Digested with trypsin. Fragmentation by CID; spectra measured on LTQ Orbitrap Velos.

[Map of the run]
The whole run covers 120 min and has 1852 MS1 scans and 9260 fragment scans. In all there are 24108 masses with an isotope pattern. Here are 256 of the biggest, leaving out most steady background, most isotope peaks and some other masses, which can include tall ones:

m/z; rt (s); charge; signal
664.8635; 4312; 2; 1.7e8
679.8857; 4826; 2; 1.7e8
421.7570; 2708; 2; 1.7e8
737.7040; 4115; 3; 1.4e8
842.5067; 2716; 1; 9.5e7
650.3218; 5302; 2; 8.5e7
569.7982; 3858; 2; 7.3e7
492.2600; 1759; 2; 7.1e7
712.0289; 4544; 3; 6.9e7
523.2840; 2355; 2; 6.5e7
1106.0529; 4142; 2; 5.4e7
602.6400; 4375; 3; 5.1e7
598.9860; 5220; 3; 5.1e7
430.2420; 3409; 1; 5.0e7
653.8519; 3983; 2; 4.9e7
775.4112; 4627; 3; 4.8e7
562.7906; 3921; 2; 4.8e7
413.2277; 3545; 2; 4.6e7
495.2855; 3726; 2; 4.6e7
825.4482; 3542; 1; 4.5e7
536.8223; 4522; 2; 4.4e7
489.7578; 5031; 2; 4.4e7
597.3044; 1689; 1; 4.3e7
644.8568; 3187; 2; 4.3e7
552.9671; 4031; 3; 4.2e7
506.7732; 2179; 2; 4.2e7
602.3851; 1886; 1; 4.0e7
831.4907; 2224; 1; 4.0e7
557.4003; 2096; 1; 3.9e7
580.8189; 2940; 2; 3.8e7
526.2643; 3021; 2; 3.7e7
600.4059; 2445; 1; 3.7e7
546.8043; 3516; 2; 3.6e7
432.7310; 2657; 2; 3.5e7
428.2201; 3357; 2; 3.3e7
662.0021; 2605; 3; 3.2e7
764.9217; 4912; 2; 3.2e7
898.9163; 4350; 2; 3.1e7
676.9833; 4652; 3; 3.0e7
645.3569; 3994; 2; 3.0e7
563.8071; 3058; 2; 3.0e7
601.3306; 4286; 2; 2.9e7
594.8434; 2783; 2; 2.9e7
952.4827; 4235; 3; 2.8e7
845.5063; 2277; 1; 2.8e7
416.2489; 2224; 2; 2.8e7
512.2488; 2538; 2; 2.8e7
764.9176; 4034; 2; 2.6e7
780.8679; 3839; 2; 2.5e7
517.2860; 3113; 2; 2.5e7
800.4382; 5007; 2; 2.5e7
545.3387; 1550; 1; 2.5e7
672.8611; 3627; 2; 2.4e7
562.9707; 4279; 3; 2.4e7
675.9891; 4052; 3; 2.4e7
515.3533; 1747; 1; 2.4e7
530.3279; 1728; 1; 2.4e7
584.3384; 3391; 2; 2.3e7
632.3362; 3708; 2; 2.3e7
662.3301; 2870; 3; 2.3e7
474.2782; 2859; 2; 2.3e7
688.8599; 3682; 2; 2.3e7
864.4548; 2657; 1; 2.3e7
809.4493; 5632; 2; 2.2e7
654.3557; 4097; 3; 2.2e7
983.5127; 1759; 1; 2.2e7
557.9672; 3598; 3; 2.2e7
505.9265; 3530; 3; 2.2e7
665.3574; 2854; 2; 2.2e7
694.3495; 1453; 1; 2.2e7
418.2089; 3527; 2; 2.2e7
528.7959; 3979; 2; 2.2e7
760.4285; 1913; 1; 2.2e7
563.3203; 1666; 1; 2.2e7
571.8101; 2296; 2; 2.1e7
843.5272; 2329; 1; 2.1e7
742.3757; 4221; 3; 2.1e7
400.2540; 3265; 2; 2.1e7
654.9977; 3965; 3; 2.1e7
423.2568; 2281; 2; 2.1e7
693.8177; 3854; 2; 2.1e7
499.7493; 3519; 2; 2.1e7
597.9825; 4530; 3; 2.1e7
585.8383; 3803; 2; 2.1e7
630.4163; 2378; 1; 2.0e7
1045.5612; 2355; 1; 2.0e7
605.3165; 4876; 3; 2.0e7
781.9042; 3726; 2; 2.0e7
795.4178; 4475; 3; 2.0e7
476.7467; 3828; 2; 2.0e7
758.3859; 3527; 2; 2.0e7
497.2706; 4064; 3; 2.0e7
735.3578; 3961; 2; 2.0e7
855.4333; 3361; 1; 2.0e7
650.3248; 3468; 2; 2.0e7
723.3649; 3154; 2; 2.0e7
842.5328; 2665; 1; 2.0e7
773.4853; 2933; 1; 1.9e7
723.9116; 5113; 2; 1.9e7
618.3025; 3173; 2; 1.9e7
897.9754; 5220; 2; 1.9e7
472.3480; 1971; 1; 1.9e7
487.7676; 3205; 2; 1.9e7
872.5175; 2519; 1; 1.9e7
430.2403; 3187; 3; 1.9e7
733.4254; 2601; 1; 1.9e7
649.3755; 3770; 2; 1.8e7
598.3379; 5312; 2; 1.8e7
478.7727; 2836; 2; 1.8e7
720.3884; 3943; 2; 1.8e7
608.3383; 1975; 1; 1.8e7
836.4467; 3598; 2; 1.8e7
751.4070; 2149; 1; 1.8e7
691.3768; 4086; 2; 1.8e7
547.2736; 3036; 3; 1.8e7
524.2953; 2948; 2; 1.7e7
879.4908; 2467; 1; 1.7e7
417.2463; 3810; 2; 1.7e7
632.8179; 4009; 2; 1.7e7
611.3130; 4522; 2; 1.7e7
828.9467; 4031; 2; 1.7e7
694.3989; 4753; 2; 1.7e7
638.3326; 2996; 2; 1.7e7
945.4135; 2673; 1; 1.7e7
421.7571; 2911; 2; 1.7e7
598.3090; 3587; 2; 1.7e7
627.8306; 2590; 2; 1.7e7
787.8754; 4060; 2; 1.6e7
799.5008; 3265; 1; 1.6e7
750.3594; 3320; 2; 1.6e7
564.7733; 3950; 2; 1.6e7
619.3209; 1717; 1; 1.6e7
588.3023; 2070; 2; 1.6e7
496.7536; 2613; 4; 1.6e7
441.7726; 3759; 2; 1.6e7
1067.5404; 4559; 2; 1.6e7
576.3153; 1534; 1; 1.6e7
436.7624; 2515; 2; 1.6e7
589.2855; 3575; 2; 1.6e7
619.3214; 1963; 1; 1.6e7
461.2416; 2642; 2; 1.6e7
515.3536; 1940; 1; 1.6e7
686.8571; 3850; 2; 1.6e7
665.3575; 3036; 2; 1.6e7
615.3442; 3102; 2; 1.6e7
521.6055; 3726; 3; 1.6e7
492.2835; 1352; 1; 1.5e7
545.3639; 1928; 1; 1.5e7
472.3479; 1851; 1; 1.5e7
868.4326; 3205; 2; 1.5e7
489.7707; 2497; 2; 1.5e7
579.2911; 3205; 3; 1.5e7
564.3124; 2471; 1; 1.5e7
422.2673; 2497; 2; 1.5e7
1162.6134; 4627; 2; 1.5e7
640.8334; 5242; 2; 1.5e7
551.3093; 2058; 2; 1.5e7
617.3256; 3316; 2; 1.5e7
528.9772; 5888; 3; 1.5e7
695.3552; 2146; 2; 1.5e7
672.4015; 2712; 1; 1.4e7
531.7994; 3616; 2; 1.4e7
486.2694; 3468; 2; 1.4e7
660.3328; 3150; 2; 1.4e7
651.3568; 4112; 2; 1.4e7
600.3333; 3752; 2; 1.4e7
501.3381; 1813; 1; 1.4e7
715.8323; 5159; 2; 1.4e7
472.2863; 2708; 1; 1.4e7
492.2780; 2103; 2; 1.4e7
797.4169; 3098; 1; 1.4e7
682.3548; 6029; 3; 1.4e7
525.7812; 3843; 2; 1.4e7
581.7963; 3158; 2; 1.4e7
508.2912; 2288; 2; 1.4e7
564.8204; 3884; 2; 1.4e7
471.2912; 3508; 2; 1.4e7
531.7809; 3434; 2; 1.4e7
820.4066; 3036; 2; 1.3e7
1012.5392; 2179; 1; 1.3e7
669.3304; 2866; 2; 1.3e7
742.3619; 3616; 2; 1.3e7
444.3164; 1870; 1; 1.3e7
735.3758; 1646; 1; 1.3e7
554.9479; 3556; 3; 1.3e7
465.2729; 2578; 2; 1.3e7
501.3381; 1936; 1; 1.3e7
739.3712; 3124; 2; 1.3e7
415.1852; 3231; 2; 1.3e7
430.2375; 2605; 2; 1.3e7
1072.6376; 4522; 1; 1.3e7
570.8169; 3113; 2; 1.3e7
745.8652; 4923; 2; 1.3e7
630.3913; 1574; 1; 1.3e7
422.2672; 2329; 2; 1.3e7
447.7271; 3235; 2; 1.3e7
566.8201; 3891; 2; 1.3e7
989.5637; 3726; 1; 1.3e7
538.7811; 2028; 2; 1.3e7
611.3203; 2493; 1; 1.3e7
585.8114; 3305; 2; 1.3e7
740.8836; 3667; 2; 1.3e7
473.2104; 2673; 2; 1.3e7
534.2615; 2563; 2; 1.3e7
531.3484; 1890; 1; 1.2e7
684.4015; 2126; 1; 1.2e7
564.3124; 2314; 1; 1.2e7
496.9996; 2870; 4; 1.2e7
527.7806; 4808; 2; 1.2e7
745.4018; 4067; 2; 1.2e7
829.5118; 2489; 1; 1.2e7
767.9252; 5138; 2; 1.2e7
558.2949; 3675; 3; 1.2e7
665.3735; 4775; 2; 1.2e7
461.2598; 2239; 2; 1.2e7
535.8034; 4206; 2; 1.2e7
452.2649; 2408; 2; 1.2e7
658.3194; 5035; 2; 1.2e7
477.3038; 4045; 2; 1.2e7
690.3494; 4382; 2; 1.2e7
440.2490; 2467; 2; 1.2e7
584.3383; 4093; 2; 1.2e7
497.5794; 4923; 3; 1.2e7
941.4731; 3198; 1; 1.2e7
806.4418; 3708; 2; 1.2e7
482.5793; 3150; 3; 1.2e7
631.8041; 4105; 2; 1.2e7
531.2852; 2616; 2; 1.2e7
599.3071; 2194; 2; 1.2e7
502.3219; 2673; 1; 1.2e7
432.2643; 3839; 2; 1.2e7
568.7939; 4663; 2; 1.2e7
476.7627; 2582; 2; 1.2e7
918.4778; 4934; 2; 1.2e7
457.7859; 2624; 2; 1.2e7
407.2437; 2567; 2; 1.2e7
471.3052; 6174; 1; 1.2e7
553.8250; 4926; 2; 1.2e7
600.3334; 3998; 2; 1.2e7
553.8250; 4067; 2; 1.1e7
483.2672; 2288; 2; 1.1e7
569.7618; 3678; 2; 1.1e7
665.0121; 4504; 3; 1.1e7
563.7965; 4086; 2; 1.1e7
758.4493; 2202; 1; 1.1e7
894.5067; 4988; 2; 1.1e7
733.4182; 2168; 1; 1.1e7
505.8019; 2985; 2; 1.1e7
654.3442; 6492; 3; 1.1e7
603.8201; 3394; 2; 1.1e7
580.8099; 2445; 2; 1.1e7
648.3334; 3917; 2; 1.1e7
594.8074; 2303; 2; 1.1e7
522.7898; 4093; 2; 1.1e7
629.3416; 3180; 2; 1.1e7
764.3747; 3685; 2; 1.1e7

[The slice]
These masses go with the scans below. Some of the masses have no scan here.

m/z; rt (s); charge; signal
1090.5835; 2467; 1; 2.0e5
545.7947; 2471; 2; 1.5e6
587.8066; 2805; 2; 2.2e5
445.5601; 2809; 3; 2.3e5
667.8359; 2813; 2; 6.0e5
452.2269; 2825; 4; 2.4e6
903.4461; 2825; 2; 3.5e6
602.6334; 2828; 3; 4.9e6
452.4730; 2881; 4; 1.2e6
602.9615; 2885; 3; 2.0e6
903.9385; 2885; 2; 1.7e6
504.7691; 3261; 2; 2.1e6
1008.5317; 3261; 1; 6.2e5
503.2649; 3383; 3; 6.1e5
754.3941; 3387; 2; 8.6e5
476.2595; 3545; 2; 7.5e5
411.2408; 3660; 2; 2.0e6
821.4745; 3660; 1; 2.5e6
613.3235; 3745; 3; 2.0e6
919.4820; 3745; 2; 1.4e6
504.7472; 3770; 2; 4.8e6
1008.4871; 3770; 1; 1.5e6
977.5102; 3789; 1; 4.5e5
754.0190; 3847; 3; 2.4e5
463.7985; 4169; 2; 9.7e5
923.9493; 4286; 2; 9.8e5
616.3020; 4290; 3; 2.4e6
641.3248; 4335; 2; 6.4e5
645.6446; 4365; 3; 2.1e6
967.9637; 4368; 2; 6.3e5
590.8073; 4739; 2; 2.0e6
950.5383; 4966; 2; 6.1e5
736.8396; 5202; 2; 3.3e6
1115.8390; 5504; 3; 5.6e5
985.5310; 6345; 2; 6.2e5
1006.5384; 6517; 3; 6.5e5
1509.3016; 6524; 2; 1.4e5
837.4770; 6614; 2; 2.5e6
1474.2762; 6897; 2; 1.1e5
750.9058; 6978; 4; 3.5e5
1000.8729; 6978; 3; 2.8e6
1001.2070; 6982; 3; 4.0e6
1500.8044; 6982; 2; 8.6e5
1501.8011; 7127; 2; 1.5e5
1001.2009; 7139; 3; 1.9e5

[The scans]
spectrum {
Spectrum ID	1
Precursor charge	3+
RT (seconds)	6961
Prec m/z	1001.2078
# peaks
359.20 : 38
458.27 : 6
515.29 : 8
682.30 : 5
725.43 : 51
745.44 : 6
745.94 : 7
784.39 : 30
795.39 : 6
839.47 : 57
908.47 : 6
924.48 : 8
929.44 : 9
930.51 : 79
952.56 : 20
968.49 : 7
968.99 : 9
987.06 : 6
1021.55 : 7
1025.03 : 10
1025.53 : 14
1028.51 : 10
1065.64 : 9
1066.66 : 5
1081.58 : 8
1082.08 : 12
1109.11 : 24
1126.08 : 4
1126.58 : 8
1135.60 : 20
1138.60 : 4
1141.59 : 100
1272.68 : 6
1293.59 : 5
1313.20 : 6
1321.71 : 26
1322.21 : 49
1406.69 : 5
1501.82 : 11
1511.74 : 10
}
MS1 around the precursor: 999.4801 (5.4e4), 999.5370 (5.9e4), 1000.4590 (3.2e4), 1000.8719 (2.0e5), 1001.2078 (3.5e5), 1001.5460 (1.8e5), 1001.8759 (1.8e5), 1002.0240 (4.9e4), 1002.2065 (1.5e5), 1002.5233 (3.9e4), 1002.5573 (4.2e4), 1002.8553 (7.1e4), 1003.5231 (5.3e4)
Proposed sequence: IVPVEDMPFLPDGTPVDIILNPLGVPSR picked at isotope +1 - 0.90
Assigned peaks:
y3 359.20
y4 458.27
y5 515.29
y7 725.43
y14++ 745.44
b7 784.39
y8 839.47
y18++ 930.51
y9 952.56
y19++ 987.06
b9 1028.51
y10 1065.64
y21++ 1109.11
b10 1141.59
b14 1511.74

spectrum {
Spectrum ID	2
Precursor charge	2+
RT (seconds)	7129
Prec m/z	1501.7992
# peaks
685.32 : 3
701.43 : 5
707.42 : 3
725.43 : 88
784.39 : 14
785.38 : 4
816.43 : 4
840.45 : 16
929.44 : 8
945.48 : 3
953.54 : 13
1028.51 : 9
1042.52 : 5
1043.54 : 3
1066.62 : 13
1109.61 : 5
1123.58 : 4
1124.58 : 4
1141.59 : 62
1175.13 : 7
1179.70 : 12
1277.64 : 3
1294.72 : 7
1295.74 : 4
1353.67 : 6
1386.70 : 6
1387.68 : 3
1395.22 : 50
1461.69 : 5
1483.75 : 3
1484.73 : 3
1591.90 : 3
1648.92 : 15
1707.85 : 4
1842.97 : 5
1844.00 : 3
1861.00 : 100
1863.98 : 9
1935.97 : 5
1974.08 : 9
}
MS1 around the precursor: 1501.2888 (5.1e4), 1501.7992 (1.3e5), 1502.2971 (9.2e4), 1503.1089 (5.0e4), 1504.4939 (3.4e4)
Proposed sequence: IVPVEDMPFLPDGTPVDIILN[Deamidated]PLGVPSR picked at isotope +1 - 0.80
Assigned peaks:
y7-H2O 707.42
y7 725.43
b7 784.39
y8 840.45
y9 953.54
b9 1028.51
y10 1066.62
y21++ 1109.61
b10-H2O 1123.58
b10-H2O isotope 1124.58
b10 1141.59
y22++ 1175.13
y11 1179.70
y12 1294.72
b12 1353.67
y26-NH3++ 1386.70
y26++ 1395.22
y15 1591.90
y16 1648.92
b16 1707.85
y18 1861.00
b18 1935.97
y19 1974.08

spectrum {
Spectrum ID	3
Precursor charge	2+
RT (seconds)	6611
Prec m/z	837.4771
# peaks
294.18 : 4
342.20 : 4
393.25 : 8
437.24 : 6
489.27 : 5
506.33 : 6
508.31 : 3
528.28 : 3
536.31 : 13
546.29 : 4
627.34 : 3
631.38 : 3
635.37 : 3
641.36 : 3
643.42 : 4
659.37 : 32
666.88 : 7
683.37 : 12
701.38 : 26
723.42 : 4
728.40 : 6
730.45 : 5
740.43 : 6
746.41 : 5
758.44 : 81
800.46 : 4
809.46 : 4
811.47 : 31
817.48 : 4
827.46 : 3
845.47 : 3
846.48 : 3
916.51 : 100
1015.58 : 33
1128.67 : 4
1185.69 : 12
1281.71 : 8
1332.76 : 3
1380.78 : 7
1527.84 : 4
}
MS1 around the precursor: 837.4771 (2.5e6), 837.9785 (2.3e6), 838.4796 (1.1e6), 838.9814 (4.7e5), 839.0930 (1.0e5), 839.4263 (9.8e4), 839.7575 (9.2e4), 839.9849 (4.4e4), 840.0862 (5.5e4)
Proposed sequence: QRGIFARSVLQ[Deamidated]IER - 0.60
Assigned peaks:
internal-VLQ[Deamidated] 342.20
y4-H2O 528.28
y4 546.29
y5-H2O 641.36
y5 659.37
y11++ 666.88
y6-H2O 740.43
y6 758.44
b7-H2O 811.47
y7-H2O 827.46
y7 845.47
y7 isotope 846.48
b8 916.51
b9 1015.58
b10 1128.67
y11 1332.76

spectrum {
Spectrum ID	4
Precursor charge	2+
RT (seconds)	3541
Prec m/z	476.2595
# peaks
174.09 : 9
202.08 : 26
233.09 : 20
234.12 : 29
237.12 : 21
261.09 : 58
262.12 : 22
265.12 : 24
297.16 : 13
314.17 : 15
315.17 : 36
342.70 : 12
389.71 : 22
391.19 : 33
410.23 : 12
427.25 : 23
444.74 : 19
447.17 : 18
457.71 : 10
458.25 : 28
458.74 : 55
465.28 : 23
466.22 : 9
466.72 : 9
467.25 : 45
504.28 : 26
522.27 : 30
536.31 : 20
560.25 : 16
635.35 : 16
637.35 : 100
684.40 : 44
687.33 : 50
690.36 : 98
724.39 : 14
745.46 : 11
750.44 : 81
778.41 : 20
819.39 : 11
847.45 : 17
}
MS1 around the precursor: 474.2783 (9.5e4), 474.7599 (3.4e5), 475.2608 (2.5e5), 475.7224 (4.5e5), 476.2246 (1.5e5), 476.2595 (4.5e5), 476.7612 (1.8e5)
Proposed sequence: NSLTFLEK - 0.90
Assigned peaks:
a2 174.09
b2 202.08
b3-H2O 297.16
b3 315.17
y7-H2O++ 410.23
p-H2O++ 467.25
y4 536.31
y5 637.35
y6 750.44

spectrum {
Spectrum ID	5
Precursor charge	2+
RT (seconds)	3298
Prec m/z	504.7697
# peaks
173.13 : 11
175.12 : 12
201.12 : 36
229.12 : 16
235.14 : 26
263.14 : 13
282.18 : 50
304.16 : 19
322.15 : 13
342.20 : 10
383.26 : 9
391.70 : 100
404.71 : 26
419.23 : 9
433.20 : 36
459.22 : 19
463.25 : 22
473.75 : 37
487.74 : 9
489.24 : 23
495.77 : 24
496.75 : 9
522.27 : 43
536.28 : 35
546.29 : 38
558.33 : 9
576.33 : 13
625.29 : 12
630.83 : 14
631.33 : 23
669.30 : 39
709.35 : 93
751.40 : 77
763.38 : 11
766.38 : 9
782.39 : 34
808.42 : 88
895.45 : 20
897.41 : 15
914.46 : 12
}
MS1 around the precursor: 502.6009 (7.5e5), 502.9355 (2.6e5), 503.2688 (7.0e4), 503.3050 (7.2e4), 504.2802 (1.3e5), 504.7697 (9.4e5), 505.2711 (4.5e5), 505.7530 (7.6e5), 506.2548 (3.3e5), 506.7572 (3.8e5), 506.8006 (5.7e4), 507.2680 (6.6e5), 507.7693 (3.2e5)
Proposed sequence: ISVYLEER - 0.99
Assigned peaks:
a2 173.13
y1 175.12
b2 201.12
internal-VY-CO 235.14
internal-VY 263.14
b3-H2O 282.18
y2 304.16
y6++ 404.71
y3 433.20
b4 463.25
p-H2O++ 495.77
y4 546.29
b5-H2O 558.33
b5 576.33
y5 709.35
y6 808.42
y7 895.45

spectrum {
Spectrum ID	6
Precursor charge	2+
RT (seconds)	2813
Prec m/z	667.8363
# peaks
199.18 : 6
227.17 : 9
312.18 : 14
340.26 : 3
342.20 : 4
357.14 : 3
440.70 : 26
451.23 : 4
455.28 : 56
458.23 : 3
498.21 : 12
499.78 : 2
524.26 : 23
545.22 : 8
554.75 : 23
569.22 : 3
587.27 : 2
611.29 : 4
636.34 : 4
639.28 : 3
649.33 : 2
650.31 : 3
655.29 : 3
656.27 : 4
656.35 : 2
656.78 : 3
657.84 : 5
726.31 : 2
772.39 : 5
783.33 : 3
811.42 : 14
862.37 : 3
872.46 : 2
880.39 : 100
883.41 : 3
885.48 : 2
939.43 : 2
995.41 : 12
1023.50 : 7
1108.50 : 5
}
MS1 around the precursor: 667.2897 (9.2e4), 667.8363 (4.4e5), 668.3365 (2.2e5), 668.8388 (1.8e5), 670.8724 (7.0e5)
Proposed sequence: ILIDPGSDPDHR - 0.99
Assigned peaks:
a2 199.18
b2 227.17
y2 312.18
b3 340.26
internal-LID 342.20
internal-DPGS 357.14
y8++ 440.70
b4 455.28
y9++ 498.21
y4 524.26
y10++ 554.75
internal-PGSDPD 569.22
y11++ 611.29
y5 639.28
y6 726.31
y7 783.33
b8 811.42
y8 880.39
y9 995.41
b10 1023.50
y10 1108.50

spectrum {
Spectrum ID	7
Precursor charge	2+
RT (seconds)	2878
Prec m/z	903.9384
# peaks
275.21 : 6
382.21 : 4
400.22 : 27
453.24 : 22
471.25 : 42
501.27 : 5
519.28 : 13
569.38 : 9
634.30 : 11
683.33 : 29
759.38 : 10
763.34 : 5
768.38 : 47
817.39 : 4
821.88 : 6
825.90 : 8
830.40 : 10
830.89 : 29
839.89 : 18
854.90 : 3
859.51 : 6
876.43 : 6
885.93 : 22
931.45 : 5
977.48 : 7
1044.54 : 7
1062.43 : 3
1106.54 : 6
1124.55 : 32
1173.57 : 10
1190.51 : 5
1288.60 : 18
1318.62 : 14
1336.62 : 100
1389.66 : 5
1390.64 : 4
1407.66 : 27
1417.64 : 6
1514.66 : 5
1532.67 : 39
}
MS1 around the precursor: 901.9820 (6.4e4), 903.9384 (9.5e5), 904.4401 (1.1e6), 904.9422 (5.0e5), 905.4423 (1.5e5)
Proposed sequence: VGDKAPDFTLEDQ[Deamidated]DKK - 0.98
Assigned peaks:
y2 275.21
b4-H2O 382.21
b4 400.22
b5-H2O 453.24
b5 471.25
y4-H2O 501.27
y4 519.28
y5 634.30
b7 683.33
y13-H2O++ 759.38
y6 763.34
y13++ 768.38
b15-H2O++ 821.88
y14++ 825.90
b8 830.40
b15++ 830.89
y7 876.43
b9 931.45
y8 977.48
b10 1044.54
y9-H2O 1106.54
y9 1124.55
b11 1173.57
b12 1288.60
y11-H2O 1318.62
y11 1336.62
y12-H2O 1389.66
y12-NH3 1390.64
y12 1407.66
b13 1417.64
b14-H2O 1514.66
b14 1532.67

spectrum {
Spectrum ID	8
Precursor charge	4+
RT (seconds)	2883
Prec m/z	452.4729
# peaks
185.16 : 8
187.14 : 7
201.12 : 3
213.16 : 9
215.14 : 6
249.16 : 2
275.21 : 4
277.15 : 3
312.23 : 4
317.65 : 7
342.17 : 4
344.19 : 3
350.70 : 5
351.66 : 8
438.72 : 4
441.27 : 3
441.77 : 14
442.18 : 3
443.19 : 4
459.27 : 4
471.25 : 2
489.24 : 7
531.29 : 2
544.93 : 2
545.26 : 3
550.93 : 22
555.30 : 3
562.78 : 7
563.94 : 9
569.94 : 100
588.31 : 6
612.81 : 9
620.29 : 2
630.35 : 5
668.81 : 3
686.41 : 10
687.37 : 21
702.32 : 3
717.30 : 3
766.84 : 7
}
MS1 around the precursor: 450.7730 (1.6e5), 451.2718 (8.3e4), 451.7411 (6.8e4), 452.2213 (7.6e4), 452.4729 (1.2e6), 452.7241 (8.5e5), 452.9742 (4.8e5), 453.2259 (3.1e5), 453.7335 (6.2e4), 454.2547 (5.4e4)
Proposed sequence: VGDKAPDFTLEDQ[Deamidated]DKK - 0.95
Assigned peaks:
internal-TL-CO 187.14
internal-TL 215.14
y2 275.21
y5++ 317.65
b7++ 342.17
y7++ 438.72
b5 471.25
y8++ 489.24
y14+++ 550.93
y9++ 562.78
y15+++ 569.94
y10++ 620.29
y11++ 668.81
b14++ 766.84

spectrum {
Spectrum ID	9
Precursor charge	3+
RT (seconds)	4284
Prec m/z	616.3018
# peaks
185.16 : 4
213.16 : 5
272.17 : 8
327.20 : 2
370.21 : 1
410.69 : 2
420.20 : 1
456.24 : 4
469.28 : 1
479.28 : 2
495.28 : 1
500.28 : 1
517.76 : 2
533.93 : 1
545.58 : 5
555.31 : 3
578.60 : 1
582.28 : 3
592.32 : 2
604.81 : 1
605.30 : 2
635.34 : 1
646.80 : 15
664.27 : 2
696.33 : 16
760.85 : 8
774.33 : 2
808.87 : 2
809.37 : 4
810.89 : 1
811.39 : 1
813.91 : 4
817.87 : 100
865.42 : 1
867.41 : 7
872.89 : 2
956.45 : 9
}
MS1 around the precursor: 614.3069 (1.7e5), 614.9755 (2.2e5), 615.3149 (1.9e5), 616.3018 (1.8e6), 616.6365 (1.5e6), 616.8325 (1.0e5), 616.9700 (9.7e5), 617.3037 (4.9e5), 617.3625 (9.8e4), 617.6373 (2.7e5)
Proposed sequence: IVNEVEETLREDMNR - 0.99
Assigned peaks:
a2 185.16
b2 213.16
b3 327.20
y6++ 410.69
y3 420.20
b4 456.24
internal-ETLR 500.28
y8++ 517.76
y13+++ 545.58
b5 555.31
y14+++ 578.60
y9++ 582.28
b10++ 592.32
y10++ 646.80
y5 664.27
y11++ 696.33
y12++ 760.85
y13-H2O++ 808.87
y13-NH3++ 809.37
y13++ 817.87
y14++ 867.41

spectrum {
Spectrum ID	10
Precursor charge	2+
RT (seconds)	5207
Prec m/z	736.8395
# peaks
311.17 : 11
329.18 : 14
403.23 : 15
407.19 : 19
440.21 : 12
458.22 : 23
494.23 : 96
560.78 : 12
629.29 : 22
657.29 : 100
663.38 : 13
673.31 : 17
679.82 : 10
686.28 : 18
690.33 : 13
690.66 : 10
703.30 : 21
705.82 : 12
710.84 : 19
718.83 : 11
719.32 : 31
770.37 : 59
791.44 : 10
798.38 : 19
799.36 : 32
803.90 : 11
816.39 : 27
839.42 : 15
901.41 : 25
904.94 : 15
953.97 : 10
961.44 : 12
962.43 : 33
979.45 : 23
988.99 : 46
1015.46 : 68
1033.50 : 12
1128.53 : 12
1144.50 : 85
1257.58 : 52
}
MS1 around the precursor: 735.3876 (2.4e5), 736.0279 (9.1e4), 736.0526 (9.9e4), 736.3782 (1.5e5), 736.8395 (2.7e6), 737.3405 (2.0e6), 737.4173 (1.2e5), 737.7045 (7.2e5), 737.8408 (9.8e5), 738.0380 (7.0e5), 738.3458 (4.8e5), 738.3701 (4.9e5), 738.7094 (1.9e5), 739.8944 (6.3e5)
Proposed sequence: NTLENMIYSMEK - 0.99
Assigned peaks:
b3-H2O 311.17
b3 329.18
y3 407.19
b4-H2O 440.21
b4 458.22
y4 494.23
y10++ 629.29
y5 657.29
y11++ 679.82
b6-NH3 686.28
b6 703.30
y6 770.37
b7-H2O 798.38
b7-NH3 799.36
b7 816.39
y7 901.41
b8-H2O 961.44
b8-NH3 962.43
b8 979.45
y8 1015.46
y9 1144.50
y10 1257.58

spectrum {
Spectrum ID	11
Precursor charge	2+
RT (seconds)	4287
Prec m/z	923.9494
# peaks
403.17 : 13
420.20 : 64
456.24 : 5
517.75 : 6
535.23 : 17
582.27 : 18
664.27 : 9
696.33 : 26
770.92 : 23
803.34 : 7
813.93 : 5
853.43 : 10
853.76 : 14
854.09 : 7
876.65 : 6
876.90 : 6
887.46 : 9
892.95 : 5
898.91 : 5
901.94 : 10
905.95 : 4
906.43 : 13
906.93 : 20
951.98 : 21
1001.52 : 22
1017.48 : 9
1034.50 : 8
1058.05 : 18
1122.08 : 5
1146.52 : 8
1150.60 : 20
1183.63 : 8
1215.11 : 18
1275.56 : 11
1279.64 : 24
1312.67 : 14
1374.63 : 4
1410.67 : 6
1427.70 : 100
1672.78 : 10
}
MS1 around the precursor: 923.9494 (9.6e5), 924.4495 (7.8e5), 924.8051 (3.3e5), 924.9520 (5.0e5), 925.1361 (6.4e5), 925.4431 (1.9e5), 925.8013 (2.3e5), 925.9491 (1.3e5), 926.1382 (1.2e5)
The same neutral mass as scan 9, at another charge and at about the same time. Shared peaks include scan 9's b4, y3, y5, y8++, y9++ and y11++.
Proposed sequence: IVNEVEETLREDMNR - 0.99
Assigned peaks:
y3-NH3 403.17
y3 420.20
b4 456.24
y8++ 517.75
y4 535.23
y9++ 582.27
y5 664.27
y11++ 696.33
y6-NH3 803.34
y8-NH3 1017.48
y8 1034.50
y9-NH3 1146.52
b10 1183.63
y10-NH3 1275.56
b11 1312.67
y11-NH3 1374.63
b12-NH3 1410.67
b12 1427.70
b14 1672.78

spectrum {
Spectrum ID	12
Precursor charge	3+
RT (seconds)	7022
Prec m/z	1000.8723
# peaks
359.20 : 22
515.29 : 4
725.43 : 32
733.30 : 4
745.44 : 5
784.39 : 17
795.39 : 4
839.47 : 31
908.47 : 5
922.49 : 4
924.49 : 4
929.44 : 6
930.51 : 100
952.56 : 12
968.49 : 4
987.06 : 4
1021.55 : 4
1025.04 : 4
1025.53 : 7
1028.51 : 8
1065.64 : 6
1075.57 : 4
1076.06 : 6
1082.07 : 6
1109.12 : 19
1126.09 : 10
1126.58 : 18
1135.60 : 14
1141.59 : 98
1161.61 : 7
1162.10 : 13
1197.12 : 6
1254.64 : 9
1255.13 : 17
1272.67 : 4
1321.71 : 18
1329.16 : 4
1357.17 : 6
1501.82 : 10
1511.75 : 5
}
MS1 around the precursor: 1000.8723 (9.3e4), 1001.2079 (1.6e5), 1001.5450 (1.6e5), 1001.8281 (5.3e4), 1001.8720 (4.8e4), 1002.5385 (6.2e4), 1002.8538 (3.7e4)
Proposed sequence: IVPVEDMPFLPDGTPVDIILNPLGVPSR - 0.90
Assigned peaks:
y3 359.20
y5 515.29
y7 725.43
y14++ 745.44
b7 784.39
y8 839.47
y18++ 930.51
y9 952.56
y19++ 987.06
b9 1028.51
y10 1065.64
y21++ 1109.12
b10 1141.59
b14 1511.75

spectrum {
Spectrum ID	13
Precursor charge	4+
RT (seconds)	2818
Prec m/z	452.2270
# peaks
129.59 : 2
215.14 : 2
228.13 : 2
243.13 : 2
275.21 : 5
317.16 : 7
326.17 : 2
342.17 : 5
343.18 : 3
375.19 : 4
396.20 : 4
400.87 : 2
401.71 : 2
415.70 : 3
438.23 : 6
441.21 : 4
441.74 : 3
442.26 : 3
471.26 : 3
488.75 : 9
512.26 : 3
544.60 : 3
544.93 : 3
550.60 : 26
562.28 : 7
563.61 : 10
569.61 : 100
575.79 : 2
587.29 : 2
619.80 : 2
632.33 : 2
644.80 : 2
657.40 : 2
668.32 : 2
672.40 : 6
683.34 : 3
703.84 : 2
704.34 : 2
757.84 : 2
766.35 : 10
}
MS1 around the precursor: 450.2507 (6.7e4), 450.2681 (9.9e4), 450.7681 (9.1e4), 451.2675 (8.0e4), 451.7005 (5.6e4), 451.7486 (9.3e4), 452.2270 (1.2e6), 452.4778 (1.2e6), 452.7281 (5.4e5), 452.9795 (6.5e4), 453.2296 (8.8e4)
Against scan 7, this peptide measures about 0.98 Da lighter. The peaks in common include that scan's b5, b7 and y2.
Proposed sequence: VGDKAPDFTLEDQDKK - 0.99
Assigned peaks:
y2-NH3++ 129.59
internal-TL 215.14
internal-LE 243.13
y2 275.21
y5++ 317.16
y8+++ 326.17
b7++ 342.17
y9+++ 375.19
b8++ 415.70
y7++ 438.23
b5 471.26
y8++ 488.75
y13+++ 512.26
y14+++ 550.60
y9++ 562.28
y15+++ 569.61
b11++ 587.29
y10++ 619.80
b12++ 644.80
y11++ 668.32
b7 683.34
y12++ 703.84
y12++ isotope 704.34
b14-NH3++ 757.84
b14++ 766.35

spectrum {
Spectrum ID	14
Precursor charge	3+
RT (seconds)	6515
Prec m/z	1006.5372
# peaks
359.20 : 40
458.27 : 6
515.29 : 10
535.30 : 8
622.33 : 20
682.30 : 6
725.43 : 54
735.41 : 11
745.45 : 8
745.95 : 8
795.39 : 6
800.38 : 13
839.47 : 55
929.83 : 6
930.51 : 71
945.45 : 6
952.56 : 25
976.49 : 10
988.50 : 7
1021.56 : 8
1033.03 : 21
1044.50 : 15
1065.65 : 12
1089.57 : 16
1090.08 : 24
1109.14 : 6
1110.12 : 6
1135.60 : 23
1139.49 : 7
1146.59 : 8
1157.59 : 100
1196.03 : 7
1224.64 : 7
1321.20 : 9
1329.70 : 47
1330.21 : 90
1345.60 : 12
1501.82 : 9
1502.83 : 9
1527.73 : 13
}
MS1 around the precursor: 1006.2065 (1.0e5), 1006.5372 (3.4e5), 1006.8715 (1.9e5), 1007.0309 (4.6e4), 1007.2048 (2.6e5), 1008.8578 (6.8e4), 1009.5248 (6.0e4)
Proposed sequence: IVPVEDM[Oxidation]PFLPDGTPVDIILNPLGVPSR picked at isotope +1 - 0.90
Assigned peaks:
y3 359.20
y4 458.27
y5 515.29
y7 725.43
y14++ 745.45
y14++ isotope 745.95
b7 800.38
y8 839.47
y18++ 930.51
y9 952.56
b9 1044.50
y10 1065.65
b10 1157.59
b14 1527.73

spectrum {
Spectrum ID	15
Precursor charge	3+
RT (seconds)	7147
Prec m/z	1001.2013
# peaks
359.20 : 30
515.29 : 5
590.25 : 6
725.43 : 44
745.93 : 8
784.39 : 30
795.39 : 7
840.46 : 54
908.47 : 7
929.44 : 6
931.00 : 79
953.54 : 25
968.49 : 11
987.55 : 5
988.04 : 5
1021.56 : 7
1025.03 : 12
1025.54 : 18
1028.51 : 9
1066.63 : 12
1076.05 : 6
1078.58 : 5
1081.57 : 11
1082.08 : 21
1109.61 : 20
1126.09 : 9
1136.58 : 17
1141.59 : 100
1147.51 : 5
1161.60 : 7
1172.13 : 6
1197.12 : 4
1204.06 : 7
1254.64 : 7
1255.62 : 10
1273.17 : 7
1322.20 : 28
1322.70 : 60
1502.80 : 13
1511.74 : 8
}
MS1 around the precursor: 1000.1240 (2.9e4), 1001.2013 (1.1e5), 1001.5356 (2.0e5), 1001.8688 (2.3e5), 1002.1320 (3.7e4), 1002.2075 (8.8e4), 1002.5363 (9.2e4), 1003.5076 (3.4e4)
Relative to scan 12, this peptide measures about 0.99 Da heavier. Recurring here: scan 12's b7, b9, b10, b14, y3, y5 and y7. Shifted by that mass, divided by the ion's charge: that scan's y8 to 840.46, y9 to 953.54, y10 to 1066.63, y14++ to 745.93, y18++ to 931.00.
Proposed sequence: IVPVEDMPFLPDGTPVDIILN[Deamidated]PLGVPSR - 0.90
Assigned peaks:
y3 359.20
y5 515.29
y7 725.43
y14++ 745.93
b7 784.39
y8 840.46
y18++ 931.00
y9 953.54
y19++ 987.55
b9 1028.51
y10 1066.63
y21++ 1109.61
b10 1141.59
b14 1511.74

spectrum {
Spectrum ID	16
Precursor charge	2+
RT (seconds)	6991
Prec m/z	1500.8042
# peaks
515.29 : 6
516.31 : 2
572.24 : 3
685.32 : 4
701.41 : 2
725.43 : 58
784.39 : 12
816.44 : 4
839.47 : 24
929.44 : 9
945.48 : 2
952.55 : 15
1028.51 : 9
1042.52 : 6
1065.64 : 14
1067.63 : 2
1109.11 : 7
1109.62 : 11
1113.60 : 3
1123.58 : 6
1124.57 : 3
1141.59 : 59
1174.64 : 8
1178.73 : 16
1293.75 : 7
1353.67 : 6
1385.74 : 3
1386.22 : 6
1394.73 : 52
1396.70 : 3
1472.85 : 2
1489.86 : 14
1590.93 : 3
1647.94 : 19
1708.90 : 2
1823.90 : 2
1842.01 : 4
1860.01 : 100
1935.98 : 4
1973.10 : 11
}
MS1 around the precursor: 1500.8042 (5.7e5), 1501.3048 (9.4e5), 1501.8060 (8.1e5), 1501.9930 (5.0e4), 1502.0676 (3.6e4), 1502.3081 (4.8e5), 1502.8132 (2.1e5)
The same neutral mass as scan 12, in a different charge state. The peaks in common include that scan's b9, b10, y5, y7, y8, y9, y10 and y21++.
Proposed sequence: IVPVEDMPFLPDGTPVDIILNPLGVPSR - 0.99
Assigned peaks:
y5 515.29
internal-PVEDM 572.24
y7 725.43
b7 784.39
y8 839.47
y9 952.55
b9 1028.51
y10 1065.64
y21++ 1109.11
y21++ isotope 1109.62
a10 1113.60
b10-H2O 1123.58
b10 1141.59
y22++ 1174.64
y11 1178.73
y12 1293.75
b12 1353.67
y26-NH3++ 1386.22
y26++ 1394.73
y14-NH3 1472.85
y14 1489.86
y15 1590.93
y16 1647.94
y18-H2O 1842.01
y18 1860.01
b18 1935.98
y19 1973.10

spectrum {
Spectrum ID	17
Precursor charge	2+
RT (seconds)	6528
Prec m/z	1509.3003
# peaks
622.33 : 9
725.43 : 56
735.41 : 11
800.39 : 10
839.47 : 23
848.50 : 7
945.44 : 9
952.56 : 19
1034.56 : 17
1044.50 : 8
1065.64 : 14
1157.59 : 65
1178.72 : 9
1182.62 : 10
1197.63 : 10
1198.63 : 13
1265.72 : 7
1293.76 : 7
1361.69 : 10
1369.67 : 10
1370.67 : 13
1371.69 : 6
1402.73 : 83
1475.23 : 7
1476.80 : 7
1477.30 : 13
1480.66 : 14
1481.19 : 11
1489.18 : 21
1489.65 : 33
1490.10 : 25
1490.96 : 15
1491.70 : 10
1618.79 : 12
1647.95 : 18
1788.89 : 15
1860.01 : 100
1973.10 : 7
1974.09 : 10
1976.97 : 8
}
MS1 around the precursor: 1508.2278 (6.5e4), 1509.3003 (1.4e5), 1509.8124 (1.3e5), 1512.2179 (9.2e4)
Proposed sequence: IVPVEDM[Oxidation]PFLPDGTPVDIILNPLGVPSR picked at isotope +1 - 0.90
Assigned peaks:
y7 725.43
b7 800.39
y8 839.47
y9 952.56
b9 1044.50
y10 1065.64
b10 1157.59
y11 1178.72
y22++ 1182.62
y12 1293.76
b12 1369.67
b12 isotope 1370.67
y26++ 1402.73
p-CH4SO++ 1476.80
p-CH4SO++ isotope 1477.30
y16 1647.95
y18 1860.01
y19 1973.10

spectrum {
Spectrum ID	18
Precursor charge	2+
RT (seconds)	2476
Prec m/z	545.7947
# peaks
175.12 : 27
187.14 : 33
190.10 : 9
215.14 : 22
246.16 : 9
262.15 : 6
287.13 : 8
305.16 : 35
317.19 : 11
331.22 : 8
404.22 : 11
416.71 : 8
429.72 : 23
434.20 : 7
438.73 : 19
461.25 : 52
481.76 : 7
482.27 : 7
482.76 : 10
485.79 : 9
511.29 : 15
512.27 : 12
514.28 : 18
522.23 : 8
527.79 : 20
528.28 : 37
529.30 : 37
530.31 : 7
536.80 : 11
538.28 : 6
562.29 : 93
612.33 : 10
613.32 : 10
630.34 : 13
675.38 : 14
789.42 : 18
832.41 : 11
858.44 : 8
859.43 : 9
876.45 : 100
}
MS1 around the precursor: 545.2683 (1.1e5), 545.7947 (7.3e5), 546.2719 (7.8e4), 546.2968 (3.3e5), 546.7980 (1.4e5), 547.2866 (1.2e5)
Proposed sequence: TLSNLTGSAAR - 0.99
Assigned peaks:
y1 175.12
a2 187.14
b2 215.14
y2 246.16
internal-GSAA 287.13
y3 317.19
y4 404.22
y9-H2O++ 429.72
y9++ 438.73
y5 461.25
b5-H2O 511.29
b5-NH3 512.27
b5 529.30
y6 562.29
b6-H2O 612.33
b6-NH3 613.32
b6 630.34
y7 675.38
y8 789.42
y9-H2O 858.44
y9-NH3 859.43
y9 876.45

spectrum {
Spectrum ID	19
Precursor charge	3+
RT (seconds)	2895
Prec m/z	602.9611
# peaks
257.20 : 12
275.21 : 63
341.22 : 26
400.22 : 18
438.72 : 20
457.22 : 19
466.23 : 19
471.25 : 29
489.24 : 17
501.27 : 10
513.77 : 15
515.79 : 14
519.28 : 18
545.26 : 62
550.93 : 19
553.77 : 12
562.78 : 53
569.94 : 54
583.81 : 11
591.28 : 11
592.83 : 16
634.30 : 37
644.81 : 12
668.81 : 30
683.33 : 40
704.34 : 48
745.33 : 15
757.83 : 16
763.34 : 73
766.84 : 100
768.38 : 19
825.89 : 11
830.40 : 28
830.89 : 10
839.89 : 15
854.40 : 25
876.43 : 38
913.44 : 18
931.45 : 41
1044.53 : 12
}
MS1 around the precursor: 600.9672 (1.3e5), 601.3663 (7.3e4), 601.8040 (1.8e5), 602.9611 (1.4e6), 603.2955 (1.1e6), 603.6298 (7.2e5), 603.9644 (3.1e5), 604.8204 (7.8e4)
Same neutral mass as scan 7, at another charge and at about the same time. The peaks in common include scan 7's b15++, y2, y4, y5, y6, y7, y13++ and y14++.
Proposed sequence: VGDKAPDFTLEDQ[Deamidated]DKK - 0.95
Assigned peaks:
y2-H2O 257.20
y2 275.21
b4 400.22
y7++ 438.72
b9-H2O++ 457.22
b9++ 466.23
b5 471.25
y8++ 489.24
b10-H2O++ 513.77
y4 519.28
y14+++ 550.93
y9-H2O++ 553.77
y9++ 562.78
y15+++ 569.94
y5 634.30
b12++ 644.81
y11++ 668.81
b7 683.33
y12++ 704.34
y6-H2O 745.33
b14-H2O++ 757.83
y6 763.34
b14++ 766.84
y13++ 768.38
y14++ 825.89
b8 830.40
b15++ 830.89
y15++ 854.40
y7 876.43
b9-H2O 913.44
b9 931.45
b10 1044.53

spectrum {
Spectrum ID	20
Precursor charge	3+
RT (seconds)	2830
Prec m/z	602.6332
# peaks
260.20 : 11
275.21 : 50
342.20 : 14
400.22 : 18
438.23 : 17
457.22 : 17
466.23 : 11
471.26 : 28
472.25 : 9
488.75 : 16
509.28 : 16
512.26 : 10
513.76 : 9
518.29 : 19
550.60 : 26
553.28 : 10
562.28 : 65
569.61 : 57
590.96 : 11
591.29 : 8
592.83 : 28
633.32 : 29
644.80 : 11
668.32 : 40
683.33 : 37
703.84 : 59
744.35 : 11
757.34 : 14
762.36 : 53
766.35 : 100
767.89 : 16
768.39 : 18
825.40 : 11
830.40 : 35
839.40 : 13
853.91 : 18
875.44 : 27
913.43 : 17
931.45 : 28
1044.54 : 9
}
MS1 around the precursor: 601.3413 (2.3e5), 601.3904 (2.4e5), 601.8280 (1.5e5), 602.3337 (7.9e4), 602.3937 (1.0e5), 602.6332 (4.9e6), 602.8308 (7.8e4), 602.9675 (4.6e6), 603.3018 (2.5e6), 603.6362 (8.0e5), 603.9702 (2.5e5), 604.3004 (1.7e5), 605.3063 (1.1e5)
Same neutral mass as scan 13, in a different charge state and at about the same time. The peaks in common include scan 13's y7++, y8++, y9++, y11++, y12++, y13+++, y14+++ and y15+++.
Proposed sequence: VGDKAPDFTLEDQDKK - 0.99
Assigned peaks:
y2 275.21
b4 400.22
y7++ 438.23
b9-H2O++ 457.22
b9++ 466.23
b5 471.26
y8++ 488.75
y13+++ 512.26
b10-H2O++ 513.76
y4 518.29
y14+++ 550.60
y9-H2O++ 553.28
y9++ 562.28
y15+++ 569.61
y5 633.32
b12++ 644.80
y11++ 668.32
b7 683.33
y12++ 703.84
y6-H2O 744.35
b14-H2O++ 757.34
y6 762.36
b14++ 766.35
y13++ 767.89
y13++ isotope 768.39
y14++ 825.40
b8 830.40
y15++ 853.91
y7 875.44
b9-H2O 913.43
b9 931.45
b10 1044.54

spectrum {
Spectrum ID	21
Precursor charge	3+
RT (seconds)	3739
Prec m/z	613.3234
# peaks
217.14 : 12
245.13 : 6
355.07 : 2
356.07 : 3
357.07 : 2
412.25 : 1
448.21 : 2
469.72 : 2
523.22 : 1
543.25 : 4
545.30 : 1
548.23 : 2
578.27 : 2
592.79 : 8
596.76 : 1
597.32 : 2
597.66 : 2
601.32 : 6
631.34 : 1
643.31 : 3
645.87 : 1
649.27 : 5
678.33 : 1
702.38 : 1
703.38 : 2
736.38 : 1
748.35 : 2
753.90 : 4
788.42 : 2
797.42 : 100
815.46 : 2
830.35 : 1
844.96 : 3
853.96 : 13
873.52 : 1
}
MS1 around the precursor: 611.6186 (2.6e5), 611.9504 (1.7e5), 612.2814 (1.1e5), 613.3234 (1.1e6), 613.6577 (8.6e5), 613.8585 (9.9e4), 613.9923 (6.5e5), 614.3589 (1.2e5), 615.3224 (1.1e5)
Proposed sequence: MISTDALIEKPVYTEK - 0.90
Assigned peaks:
a2 217.14
b2 245.13
y11++ 645.87
y12++ 703.38
y6 736.38
y13++ 753.90
y14-H2O++ 788.42
y14++ 797.42
y15-H2O++ 844.96
y15++ 853.96

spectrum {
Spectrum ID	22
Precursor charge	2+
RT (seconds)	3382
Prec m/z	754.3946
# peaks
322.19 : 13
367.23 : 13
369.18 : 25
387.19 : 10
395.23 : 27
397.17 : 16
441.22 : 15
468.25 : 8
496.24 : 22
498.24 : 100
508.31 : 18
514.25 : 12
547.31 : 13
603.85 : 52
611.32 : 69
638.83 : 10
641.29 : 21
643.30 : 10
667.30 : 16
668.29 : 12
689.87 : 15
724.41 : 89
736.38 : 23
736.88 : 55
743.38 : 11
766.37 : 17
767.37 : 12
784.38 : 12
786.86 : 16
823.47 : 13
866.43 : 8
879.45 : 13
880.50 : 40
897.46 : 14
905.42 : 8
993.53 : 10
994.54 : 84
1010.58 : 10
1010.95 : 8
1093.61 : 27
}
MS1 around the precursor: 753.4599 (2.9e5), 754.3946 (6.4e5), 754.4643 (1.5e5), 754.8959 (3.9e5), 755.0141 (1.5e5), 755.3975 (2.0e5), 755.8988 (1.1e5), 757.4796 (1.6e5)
Proposed sequence: Q[Deamidated]GDIVNGVIIGHER - 0.98
Assigned peaks:
b4-H2O 397.17
y3 441.22
b5-H2O 496.24
y4 498.24
b5 514.25
y11++ 603.85
y5 611.32
b7-H2O 667.30
b7-NH3 668.29
y13++ 689.87
y6 724.41
b8-H2O 766.37
b8 784.38
y7 823.47
b9-H2O 879.45
y8 880.50
b9 897.46
y9 994.54
y10 1093.61

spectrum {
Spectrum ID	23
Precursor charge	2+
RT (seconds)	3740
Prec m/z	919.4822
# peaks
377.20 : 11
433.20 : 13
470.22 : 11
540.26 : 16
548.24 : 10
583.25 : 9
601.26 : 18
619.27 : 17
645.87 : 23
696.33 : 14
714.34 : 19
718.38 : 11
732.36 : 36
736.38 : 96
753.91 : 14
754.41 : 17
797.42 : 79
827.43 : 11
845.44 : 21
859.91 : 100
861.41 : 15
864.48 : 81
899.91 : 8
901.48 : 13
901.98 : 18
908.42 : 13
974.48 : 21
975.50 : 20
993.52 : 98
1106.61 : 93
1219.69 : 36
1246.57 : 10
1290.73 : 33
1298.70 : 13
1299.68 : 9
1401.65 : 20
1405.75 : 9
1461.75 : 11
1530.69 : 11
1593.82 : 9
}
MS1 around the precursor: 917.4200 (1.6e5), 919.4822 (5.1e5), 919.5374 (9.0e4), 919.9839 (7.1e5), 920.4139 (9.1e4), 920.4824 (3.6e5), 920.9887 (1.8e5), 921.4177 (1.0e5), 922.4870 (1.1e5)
Same neutral mass as scan 21, in a different charge state and at about the same time. The peaks in common include that scan's y6, y11++, y13++ and y14++.
Proposed sequence: MISTDALIEKPVYTEK - 0.99
Assigned peaks:
y3 377.20
y4 540.26
b5 548.24
b6-H2O 601.26
b6 619.27
y11++ 645.87
b7-H2O 714.34
y6-H2O 718.38
b7 732.36
y6 736.38
y13++ 753.91
y13++ isotope 754.41
y14++ 797.42
b8-H2O 827.43
b8 845.44
y7 864.48
b9 974.48
y8-H2O 975.50
y8 993.52
y9 1106.61
y10 1219.69
y11 1290.73
b12 1298.70
y12 1405.75
b13 1461.75
y14 1593.82

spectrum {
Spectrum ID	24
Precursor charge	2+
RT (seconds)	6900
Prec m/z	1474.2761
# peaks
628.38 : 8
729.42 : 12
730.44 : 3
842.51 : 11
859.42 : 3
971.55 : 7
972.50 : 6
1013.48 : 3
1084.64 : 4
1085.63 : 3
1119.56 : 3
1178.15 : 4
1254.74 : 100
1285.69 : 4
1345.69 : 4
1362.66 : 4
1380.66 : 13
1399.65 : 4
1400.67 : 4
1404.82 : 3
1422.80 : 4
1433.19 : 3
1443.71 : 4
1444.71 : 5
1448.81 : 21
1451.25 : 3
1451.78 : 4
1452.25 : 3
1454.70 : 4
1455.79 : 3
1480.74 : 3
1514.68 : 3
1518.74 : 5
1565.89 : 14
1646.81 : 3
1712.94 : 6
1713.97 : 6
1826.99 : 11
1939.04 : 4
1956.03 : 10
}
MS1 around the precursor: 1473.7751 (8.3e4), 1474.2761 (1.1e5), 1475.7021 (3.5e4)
Proposed sequence: VFESEIATLENFVPDGLLEITPDKIR picked at isotope +2 - 0.90
Assigned peaks:
y5 628.38
y6 729.42
y7 842.51
b8-H2O 859.42
y8 971.55
b9-H2O 972.50
y9 1084.64
b10 1119.56
y11 1254.74
y23++ 1285.69
b12-H2O 1362.66
b12 1380.66
y13-H2O 1448.81
y14 1565.89
y15 1712.94
y16 1826.99
y17-NH3 1939.04
y17 1956.03

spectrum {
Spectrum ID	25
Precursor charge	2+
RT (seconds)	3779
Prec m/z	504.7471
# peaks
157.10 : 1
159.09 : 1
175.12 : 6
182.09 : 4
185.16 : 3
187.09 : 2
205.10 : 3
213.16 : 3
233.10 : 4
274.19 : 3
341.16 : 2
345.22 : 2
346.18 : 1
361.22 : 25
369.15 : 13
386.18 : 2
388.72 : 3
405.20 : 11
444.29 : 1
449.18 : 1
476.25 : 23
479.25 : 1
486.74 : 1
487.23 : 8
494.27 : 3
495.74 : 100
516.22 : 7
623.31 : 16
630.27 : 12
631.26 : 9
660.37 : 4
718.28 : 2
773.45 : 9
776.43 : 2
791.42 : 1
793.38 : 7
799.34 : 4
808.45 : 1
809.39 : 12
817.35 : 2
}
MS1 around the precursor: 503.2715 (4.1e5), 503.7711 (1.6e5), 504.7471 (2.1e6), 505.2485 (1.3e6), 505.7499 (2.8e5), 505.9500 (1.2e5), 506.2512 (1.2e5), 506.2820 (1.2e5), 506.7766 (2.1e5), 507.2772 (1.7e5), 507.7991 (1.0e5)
Proposed sequence: QAWFDSVR - 0.99
Assigned peaks:
immonium W 159.09
y1 175.12
b2-H2O 182.09
y2 274.19
y3 361.22
b3-NH3 369.15
b3 386.18
y6++ 405.20
internal-WFD 449.18
y4 476.25
p-H2O++ 495.74
b4-NH3 516.22
y5 623.31
b5-H2O 630.27
b6-NH3 718.28
y6 809.39
b7-NH3 817.35

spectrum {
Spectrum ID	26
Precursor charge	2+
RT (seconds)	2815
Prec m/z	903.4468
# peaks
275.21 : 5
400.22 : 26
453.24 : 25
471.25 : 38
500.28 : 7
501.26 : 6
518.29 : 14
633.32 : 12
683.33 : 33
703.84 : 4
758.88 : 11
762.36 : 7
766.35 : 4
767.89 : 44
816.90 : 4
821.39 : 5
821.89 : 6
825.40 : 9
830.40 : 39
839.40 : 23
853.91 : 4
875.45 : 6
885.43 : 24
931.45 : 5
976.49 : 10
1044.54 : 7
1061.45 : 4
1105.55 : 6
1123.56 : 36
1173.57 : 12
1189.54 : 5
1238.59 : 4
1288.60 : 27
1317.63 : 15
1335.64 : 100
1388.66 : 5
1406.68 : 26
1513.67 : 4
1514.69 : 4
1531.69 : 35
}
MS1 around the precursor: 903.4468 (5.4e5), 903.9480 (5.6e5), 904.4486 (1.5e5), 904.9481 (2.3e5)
The same neutral mass as scan 13, at another charge and at about the same time. Shared peaks include scan 13's b5, b7, b14++, y2 and y12++.
Proposed sequence: VGDKAPDFTLEDQDKK - 0.99
Assigned peaks:
y2 275.21
b4 400.22
b5-H2O 453.24
b5 471.25
y4-H2O 500.28
y4-NH3 501.26
y4 518.29
y5 633.32
b7 683.33
y12++ 703.84
y13-H2O++ 758.88
y6 762.36
b14++ 766.35
y13++ 767.89
y14-NH3++ 816.90
b15-H2O++ 821.39
b15-NH3++ 821.89
y14++ 825.40
b8 830.40
y15++ 853.91
y7 875.45
b9 931.45
y8 976.49
b10 1044.54
y9-H2O 1105.55
y9 1123.56
b11 1173.57
y10 1238.59
b12 1288.60
y11-H2O 1317.63
y11 1335.64
y12-H2O 1388.66
y12 1406.68
b14-H2O 1513.67
b14-H2O isotope 1514.69
b14 1531.69

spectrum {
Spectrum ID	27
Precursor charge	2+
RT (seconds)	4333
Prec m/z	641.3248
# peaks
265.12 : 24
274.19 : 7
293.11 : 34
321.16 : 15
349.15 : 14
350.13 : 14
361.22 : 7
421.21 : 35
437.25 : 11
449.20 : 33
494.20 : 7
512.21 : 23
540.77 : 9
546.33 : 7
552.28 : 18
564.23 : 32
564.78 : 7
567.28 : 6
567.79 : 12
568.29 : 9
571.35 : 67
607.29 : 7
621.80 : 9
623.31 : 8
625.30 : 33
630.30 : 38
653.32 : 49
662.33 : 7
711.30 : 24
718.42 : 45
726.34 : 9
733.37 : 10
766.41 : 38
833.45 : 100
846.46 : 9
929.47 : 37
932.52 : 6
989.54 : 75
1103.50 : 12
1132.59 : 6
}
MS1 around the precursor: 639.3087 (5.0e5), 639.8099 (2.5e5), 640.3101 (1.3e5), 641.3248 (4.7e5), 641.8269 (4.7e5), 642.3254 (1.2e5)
Proposed sequence: YEGVDFPLSVR - 0.99
Assigned peaks:
a2 265.12
y2 274.19
b2 293.11
b3 350.13
y3 361.22
a4 421.21
b4 449.20
b5 564.23
y5 571.35
b6 711.30
y6 718.42
y7 833.45
y8 932.52
y9 989.54

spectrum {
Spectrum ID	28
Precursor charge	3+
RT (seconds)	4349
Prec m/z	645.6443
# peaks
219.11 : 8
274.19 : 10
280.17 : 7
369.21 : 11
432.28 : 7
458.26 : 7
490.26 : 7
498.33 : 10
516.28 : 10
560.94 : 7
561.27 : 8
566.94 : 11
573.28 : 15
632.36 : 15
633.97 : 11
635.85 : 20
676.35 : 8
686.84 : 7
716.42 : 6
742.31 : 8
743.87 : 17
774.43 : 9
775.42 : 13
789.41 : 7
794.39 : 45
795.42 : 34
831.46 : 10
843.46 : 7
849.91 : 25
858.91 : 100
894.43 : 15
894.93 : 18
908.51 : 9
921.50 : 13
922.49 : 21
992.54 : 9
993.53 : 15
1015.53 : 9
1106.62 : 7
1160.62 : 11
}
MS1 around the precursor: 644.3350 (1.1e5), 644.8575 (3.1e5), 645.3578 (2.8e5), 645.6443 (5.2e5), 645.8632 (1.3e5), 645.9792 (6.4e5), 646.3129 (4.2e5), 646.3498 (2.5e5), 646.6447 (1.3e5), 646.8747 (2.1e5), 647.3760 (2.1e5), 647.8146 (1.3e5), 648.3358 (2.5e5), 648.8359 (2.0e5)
Proposed sequence: FAETNNLNFDLLSDHGK - 0.90
Assigned peaks:
b2 219.11
y10++ 573.28
y12++ 686.84
y13++ 743.87
y14++ 794.39
y15-H2O++ 849.91
y15++ 858.91
y16++ 894.43
y16++ isotope 894.93

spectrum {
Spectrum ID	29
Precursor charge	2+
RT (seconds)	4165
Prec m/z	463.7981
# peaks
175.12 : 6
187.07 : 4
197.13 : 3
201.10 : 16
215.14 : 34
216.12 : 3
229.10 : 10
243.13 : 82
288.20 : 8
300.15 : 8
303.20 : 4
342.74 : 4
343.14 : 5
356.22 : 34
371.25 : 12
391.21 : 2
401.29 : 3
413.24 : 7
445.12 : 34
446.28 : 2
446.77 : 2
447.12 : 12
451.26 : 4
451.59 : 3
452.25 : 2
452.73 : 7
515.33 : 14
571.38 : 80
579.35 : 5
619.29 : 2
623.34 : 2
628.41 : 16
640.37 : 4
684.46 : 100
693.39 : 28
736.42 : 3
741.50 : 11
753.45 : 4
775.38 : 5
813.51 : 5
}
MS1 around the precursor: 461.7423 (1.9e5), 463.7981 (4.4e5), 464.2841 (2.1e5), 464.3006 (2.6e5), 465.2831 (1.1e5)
Proposed sequence: LEIPITLK - 0.90
Assigned peaks:
a2 215.14
b2 243.13
y6++ 342.74
b3 356.22
y5 571.38
y6 684.46
y7 813.51

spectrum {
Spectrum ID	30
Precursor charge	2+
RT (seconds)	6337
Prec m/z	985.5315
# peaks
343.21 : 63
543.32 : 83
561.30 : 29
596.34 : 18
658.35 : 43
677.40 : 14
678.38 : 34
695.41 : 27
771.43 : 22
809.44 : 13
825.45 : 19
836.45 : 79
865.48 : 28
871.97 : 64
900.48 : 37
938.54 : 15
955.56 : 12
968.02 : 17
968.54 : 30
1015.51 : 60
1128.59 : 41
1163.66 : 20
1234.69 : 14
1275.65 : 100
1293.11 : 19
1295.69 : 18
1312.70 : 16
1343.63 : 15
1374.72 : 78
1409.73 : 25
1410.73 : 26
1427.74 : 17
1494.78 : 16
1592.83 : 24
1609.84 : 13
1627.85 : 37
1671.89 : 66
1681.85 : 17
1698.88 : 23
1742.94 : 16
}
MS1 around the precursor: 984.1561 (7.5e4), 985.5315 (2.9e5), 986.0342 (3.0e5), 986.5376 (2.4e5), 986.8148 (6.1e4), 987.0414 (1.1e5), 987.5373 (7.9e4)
Proposed sequence: QVAPSIVFLDEIDSIAPR - 0.99
Assigned peaks:
y3 343.21
y5 543.32
b6 596.34
y6 658.35
b7-H2O 677.40
b7-NH3 678.38
b7 695.41
y7 771.43
b8-NH3 825.45
y15++ 836.45
y16++ 871.97
y8 900.48
b9-NH3 938.54
b9 955.56
y9 1015.51
y10 1128.59
y11 1275.65
b12-NH3 1295.69
y12 1374.72
b13-H2O 1409.73
b13-H2O isotope 1410.73
b13 1427.74
b15-H2O 1609.84
b15 1627.85
y15 1671.89
b16-NH3 1681.85
b16 1698.88
y16 1742.94

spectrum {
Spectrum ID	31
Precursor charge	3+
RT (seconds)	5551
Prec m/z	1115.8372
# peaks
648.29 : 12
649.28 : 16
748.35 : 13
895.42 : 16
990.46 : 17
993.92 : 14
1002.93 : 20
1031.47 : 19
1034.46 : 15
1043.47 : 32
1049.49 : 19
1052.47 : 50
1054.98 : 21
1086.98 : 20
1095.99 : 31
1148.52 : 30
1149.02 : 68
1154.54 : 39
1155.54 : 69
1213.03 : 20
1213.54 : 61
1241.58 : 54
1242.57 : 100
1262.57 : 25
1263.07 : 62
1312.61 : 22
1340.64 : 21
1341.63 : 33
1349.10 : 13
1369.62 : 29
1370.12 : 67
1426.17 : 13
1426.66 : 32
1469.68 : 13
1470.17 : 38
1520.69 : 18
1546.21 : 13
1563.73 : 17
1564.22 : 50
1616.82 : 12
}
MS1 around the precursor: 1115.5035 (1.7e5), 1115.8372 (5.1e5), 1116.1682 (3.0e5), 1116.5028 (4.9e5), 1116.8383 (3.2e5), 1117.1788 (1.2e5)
Proposed sequence: SMSTSLDVVEGMQ[Deamidated]FDRGYVSPYFVTDQ[Deamidated]ER - 0.98
Assigned peaks:
y5 649.28
y6 748.35
y7 895.42
y16++ 990.46
b18-H2O++ 993.92
b18++ 1002.93
b10-H2O 1031.47
b19-H2O++ 1043.47
b10 1049.49
b19++ 1052.47
y17++ 1054.98
b20-H2O++ 1086.98
b20++ 1095.99
y19++ 1149.02
y9 1155.54
y20++ 1213.54
y10 1242.57
y21++ 1263.07
y22++ 1312.61
y11 1341.63
b24++ 1349.10
y23++ 1370.12
y24++ 1426.66
y25++ 1470.17
y26++ 1520.69
y27++ 1564.22

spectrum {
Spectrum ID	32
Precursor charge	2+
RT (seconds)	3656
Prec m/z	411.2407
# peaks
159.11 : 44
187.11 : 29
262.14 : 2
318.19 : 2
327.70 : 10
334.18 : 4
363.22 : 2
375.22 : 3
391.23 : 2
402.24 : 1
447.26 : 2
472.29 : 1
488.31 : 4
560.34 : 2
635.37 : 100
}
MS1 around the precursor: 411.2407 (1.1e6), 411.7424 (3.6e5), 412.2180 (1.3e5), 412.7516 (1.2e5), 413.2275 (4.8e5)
Proposed sequence: SVFILDK - 0.98
Assigned peaks:
a2 159.11
b2 187.11
y2 262.14
y5++ 318.19
b3 334.18
y3 375.22
p-H2O++ 402.24
b4 447.26
y4 488.31
b5 560.34
y5 635.37

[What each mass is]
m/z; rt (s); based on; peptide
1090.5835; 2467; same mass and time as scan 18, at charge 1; TLSNLTGSAAR
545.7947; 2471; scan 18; TLSNLTGSAAR
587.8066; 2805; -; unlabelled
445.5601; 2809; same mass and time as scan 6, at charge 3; ILIDPGSDPDHR
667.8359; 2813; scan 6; ILIDPGSDPDHR
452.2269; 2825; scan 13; VGDKAPDFTLEDQDKK
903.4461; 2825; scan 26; VGDKAPDFTLEDQDKK
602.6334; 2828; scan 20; VGDKAPDFTLEDQDKK
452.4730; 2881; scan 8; VGDKAPDFTLEDQ[Deamidated]DKK
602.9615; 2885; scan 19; VGDKAPDFTLEDQ[Deamidated]DKK
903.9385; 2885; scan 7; VGDKAPDFTLEDQ[Deamidated]DKK
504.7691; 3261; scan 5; ISVYLEER
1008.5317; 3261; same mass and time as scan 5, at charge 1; ISVYLEER
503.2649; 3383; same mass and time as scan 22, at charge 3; Q[Deamidated]GDIVNGVIIGHER
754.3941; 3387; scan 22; Q[Deamidated]GDIVNGVIIGHER
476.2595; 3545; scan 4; NSLTFLEK
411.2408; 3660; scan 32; SVFILDK
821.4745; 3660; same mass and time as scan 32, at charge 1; SVFILDK
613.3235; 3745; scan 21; MISTDALIEKPVYTEK
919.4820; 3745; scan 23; MISTDALIEKPVYTEK
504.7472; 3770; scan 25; QAWFDSVR
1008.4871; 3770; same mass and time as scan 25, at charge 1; QAWFDSVR
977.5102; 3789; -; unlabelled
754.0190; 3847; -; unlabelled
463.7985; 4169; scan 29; LEIPITLK
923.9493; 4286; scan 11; IVNEVEETLREDMNR
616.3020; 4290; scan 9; IVNEVEETLREDMNR
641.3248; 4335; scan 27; YEGVDFPLSVR
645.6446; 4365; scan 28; FAETNNLNFDLLSDHGK
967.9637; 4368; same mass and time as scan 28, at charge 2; FAETNNLNFDLLSDHGK
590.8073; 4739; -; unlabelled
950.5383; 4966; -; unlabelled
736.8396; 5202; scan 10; NTLENMIYSMEK
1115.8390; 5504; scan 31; SMSTSLDVVEGMQ[Deamidated]FDRGYVSPYFVTDQ[Deamidated]ER
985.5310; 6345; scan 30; QVAPSIVFLDEIDSIAPR
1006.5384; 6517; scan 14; IVPVEDM[Oxidation]PFLPDGTPVDIILNPLGVPSR picked at isotope +1
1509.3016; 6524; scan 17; IVPVEDM[Oxidation]PFLPDGTPVDIILNPLGVPSR picked at isotope +1
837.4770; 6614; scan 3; QRGIFARSVLQ[Deamidated]IER (uncertain)
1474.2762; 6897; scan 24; VFESEIATLENFVPDGLLEITPDKIR picked at isotope +2
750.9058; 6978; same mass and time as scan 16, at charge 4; IVPVEDMPFLPDGTPVDIILNPLGVPSR
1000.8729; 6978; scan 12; IVPVEDMPFLPDGTPVDIILNPLGVPSR
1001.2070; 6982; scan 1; IVPVEDMPFLPDGTPVDIILNPLGVPSR picked at isotope +1
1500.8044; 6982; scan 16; IVPVEDMPFLPDGTPVDIILNPLGVPSR
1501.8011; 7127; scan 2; IVPVEDMPFLPDGTPVDIILN[Deamidated]PLGVPSR picked at isotope +1 (uncertain)
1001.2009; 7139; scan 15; IVPVEDMPFLPDGTPVDIILN[Deamidated]PLGVPSR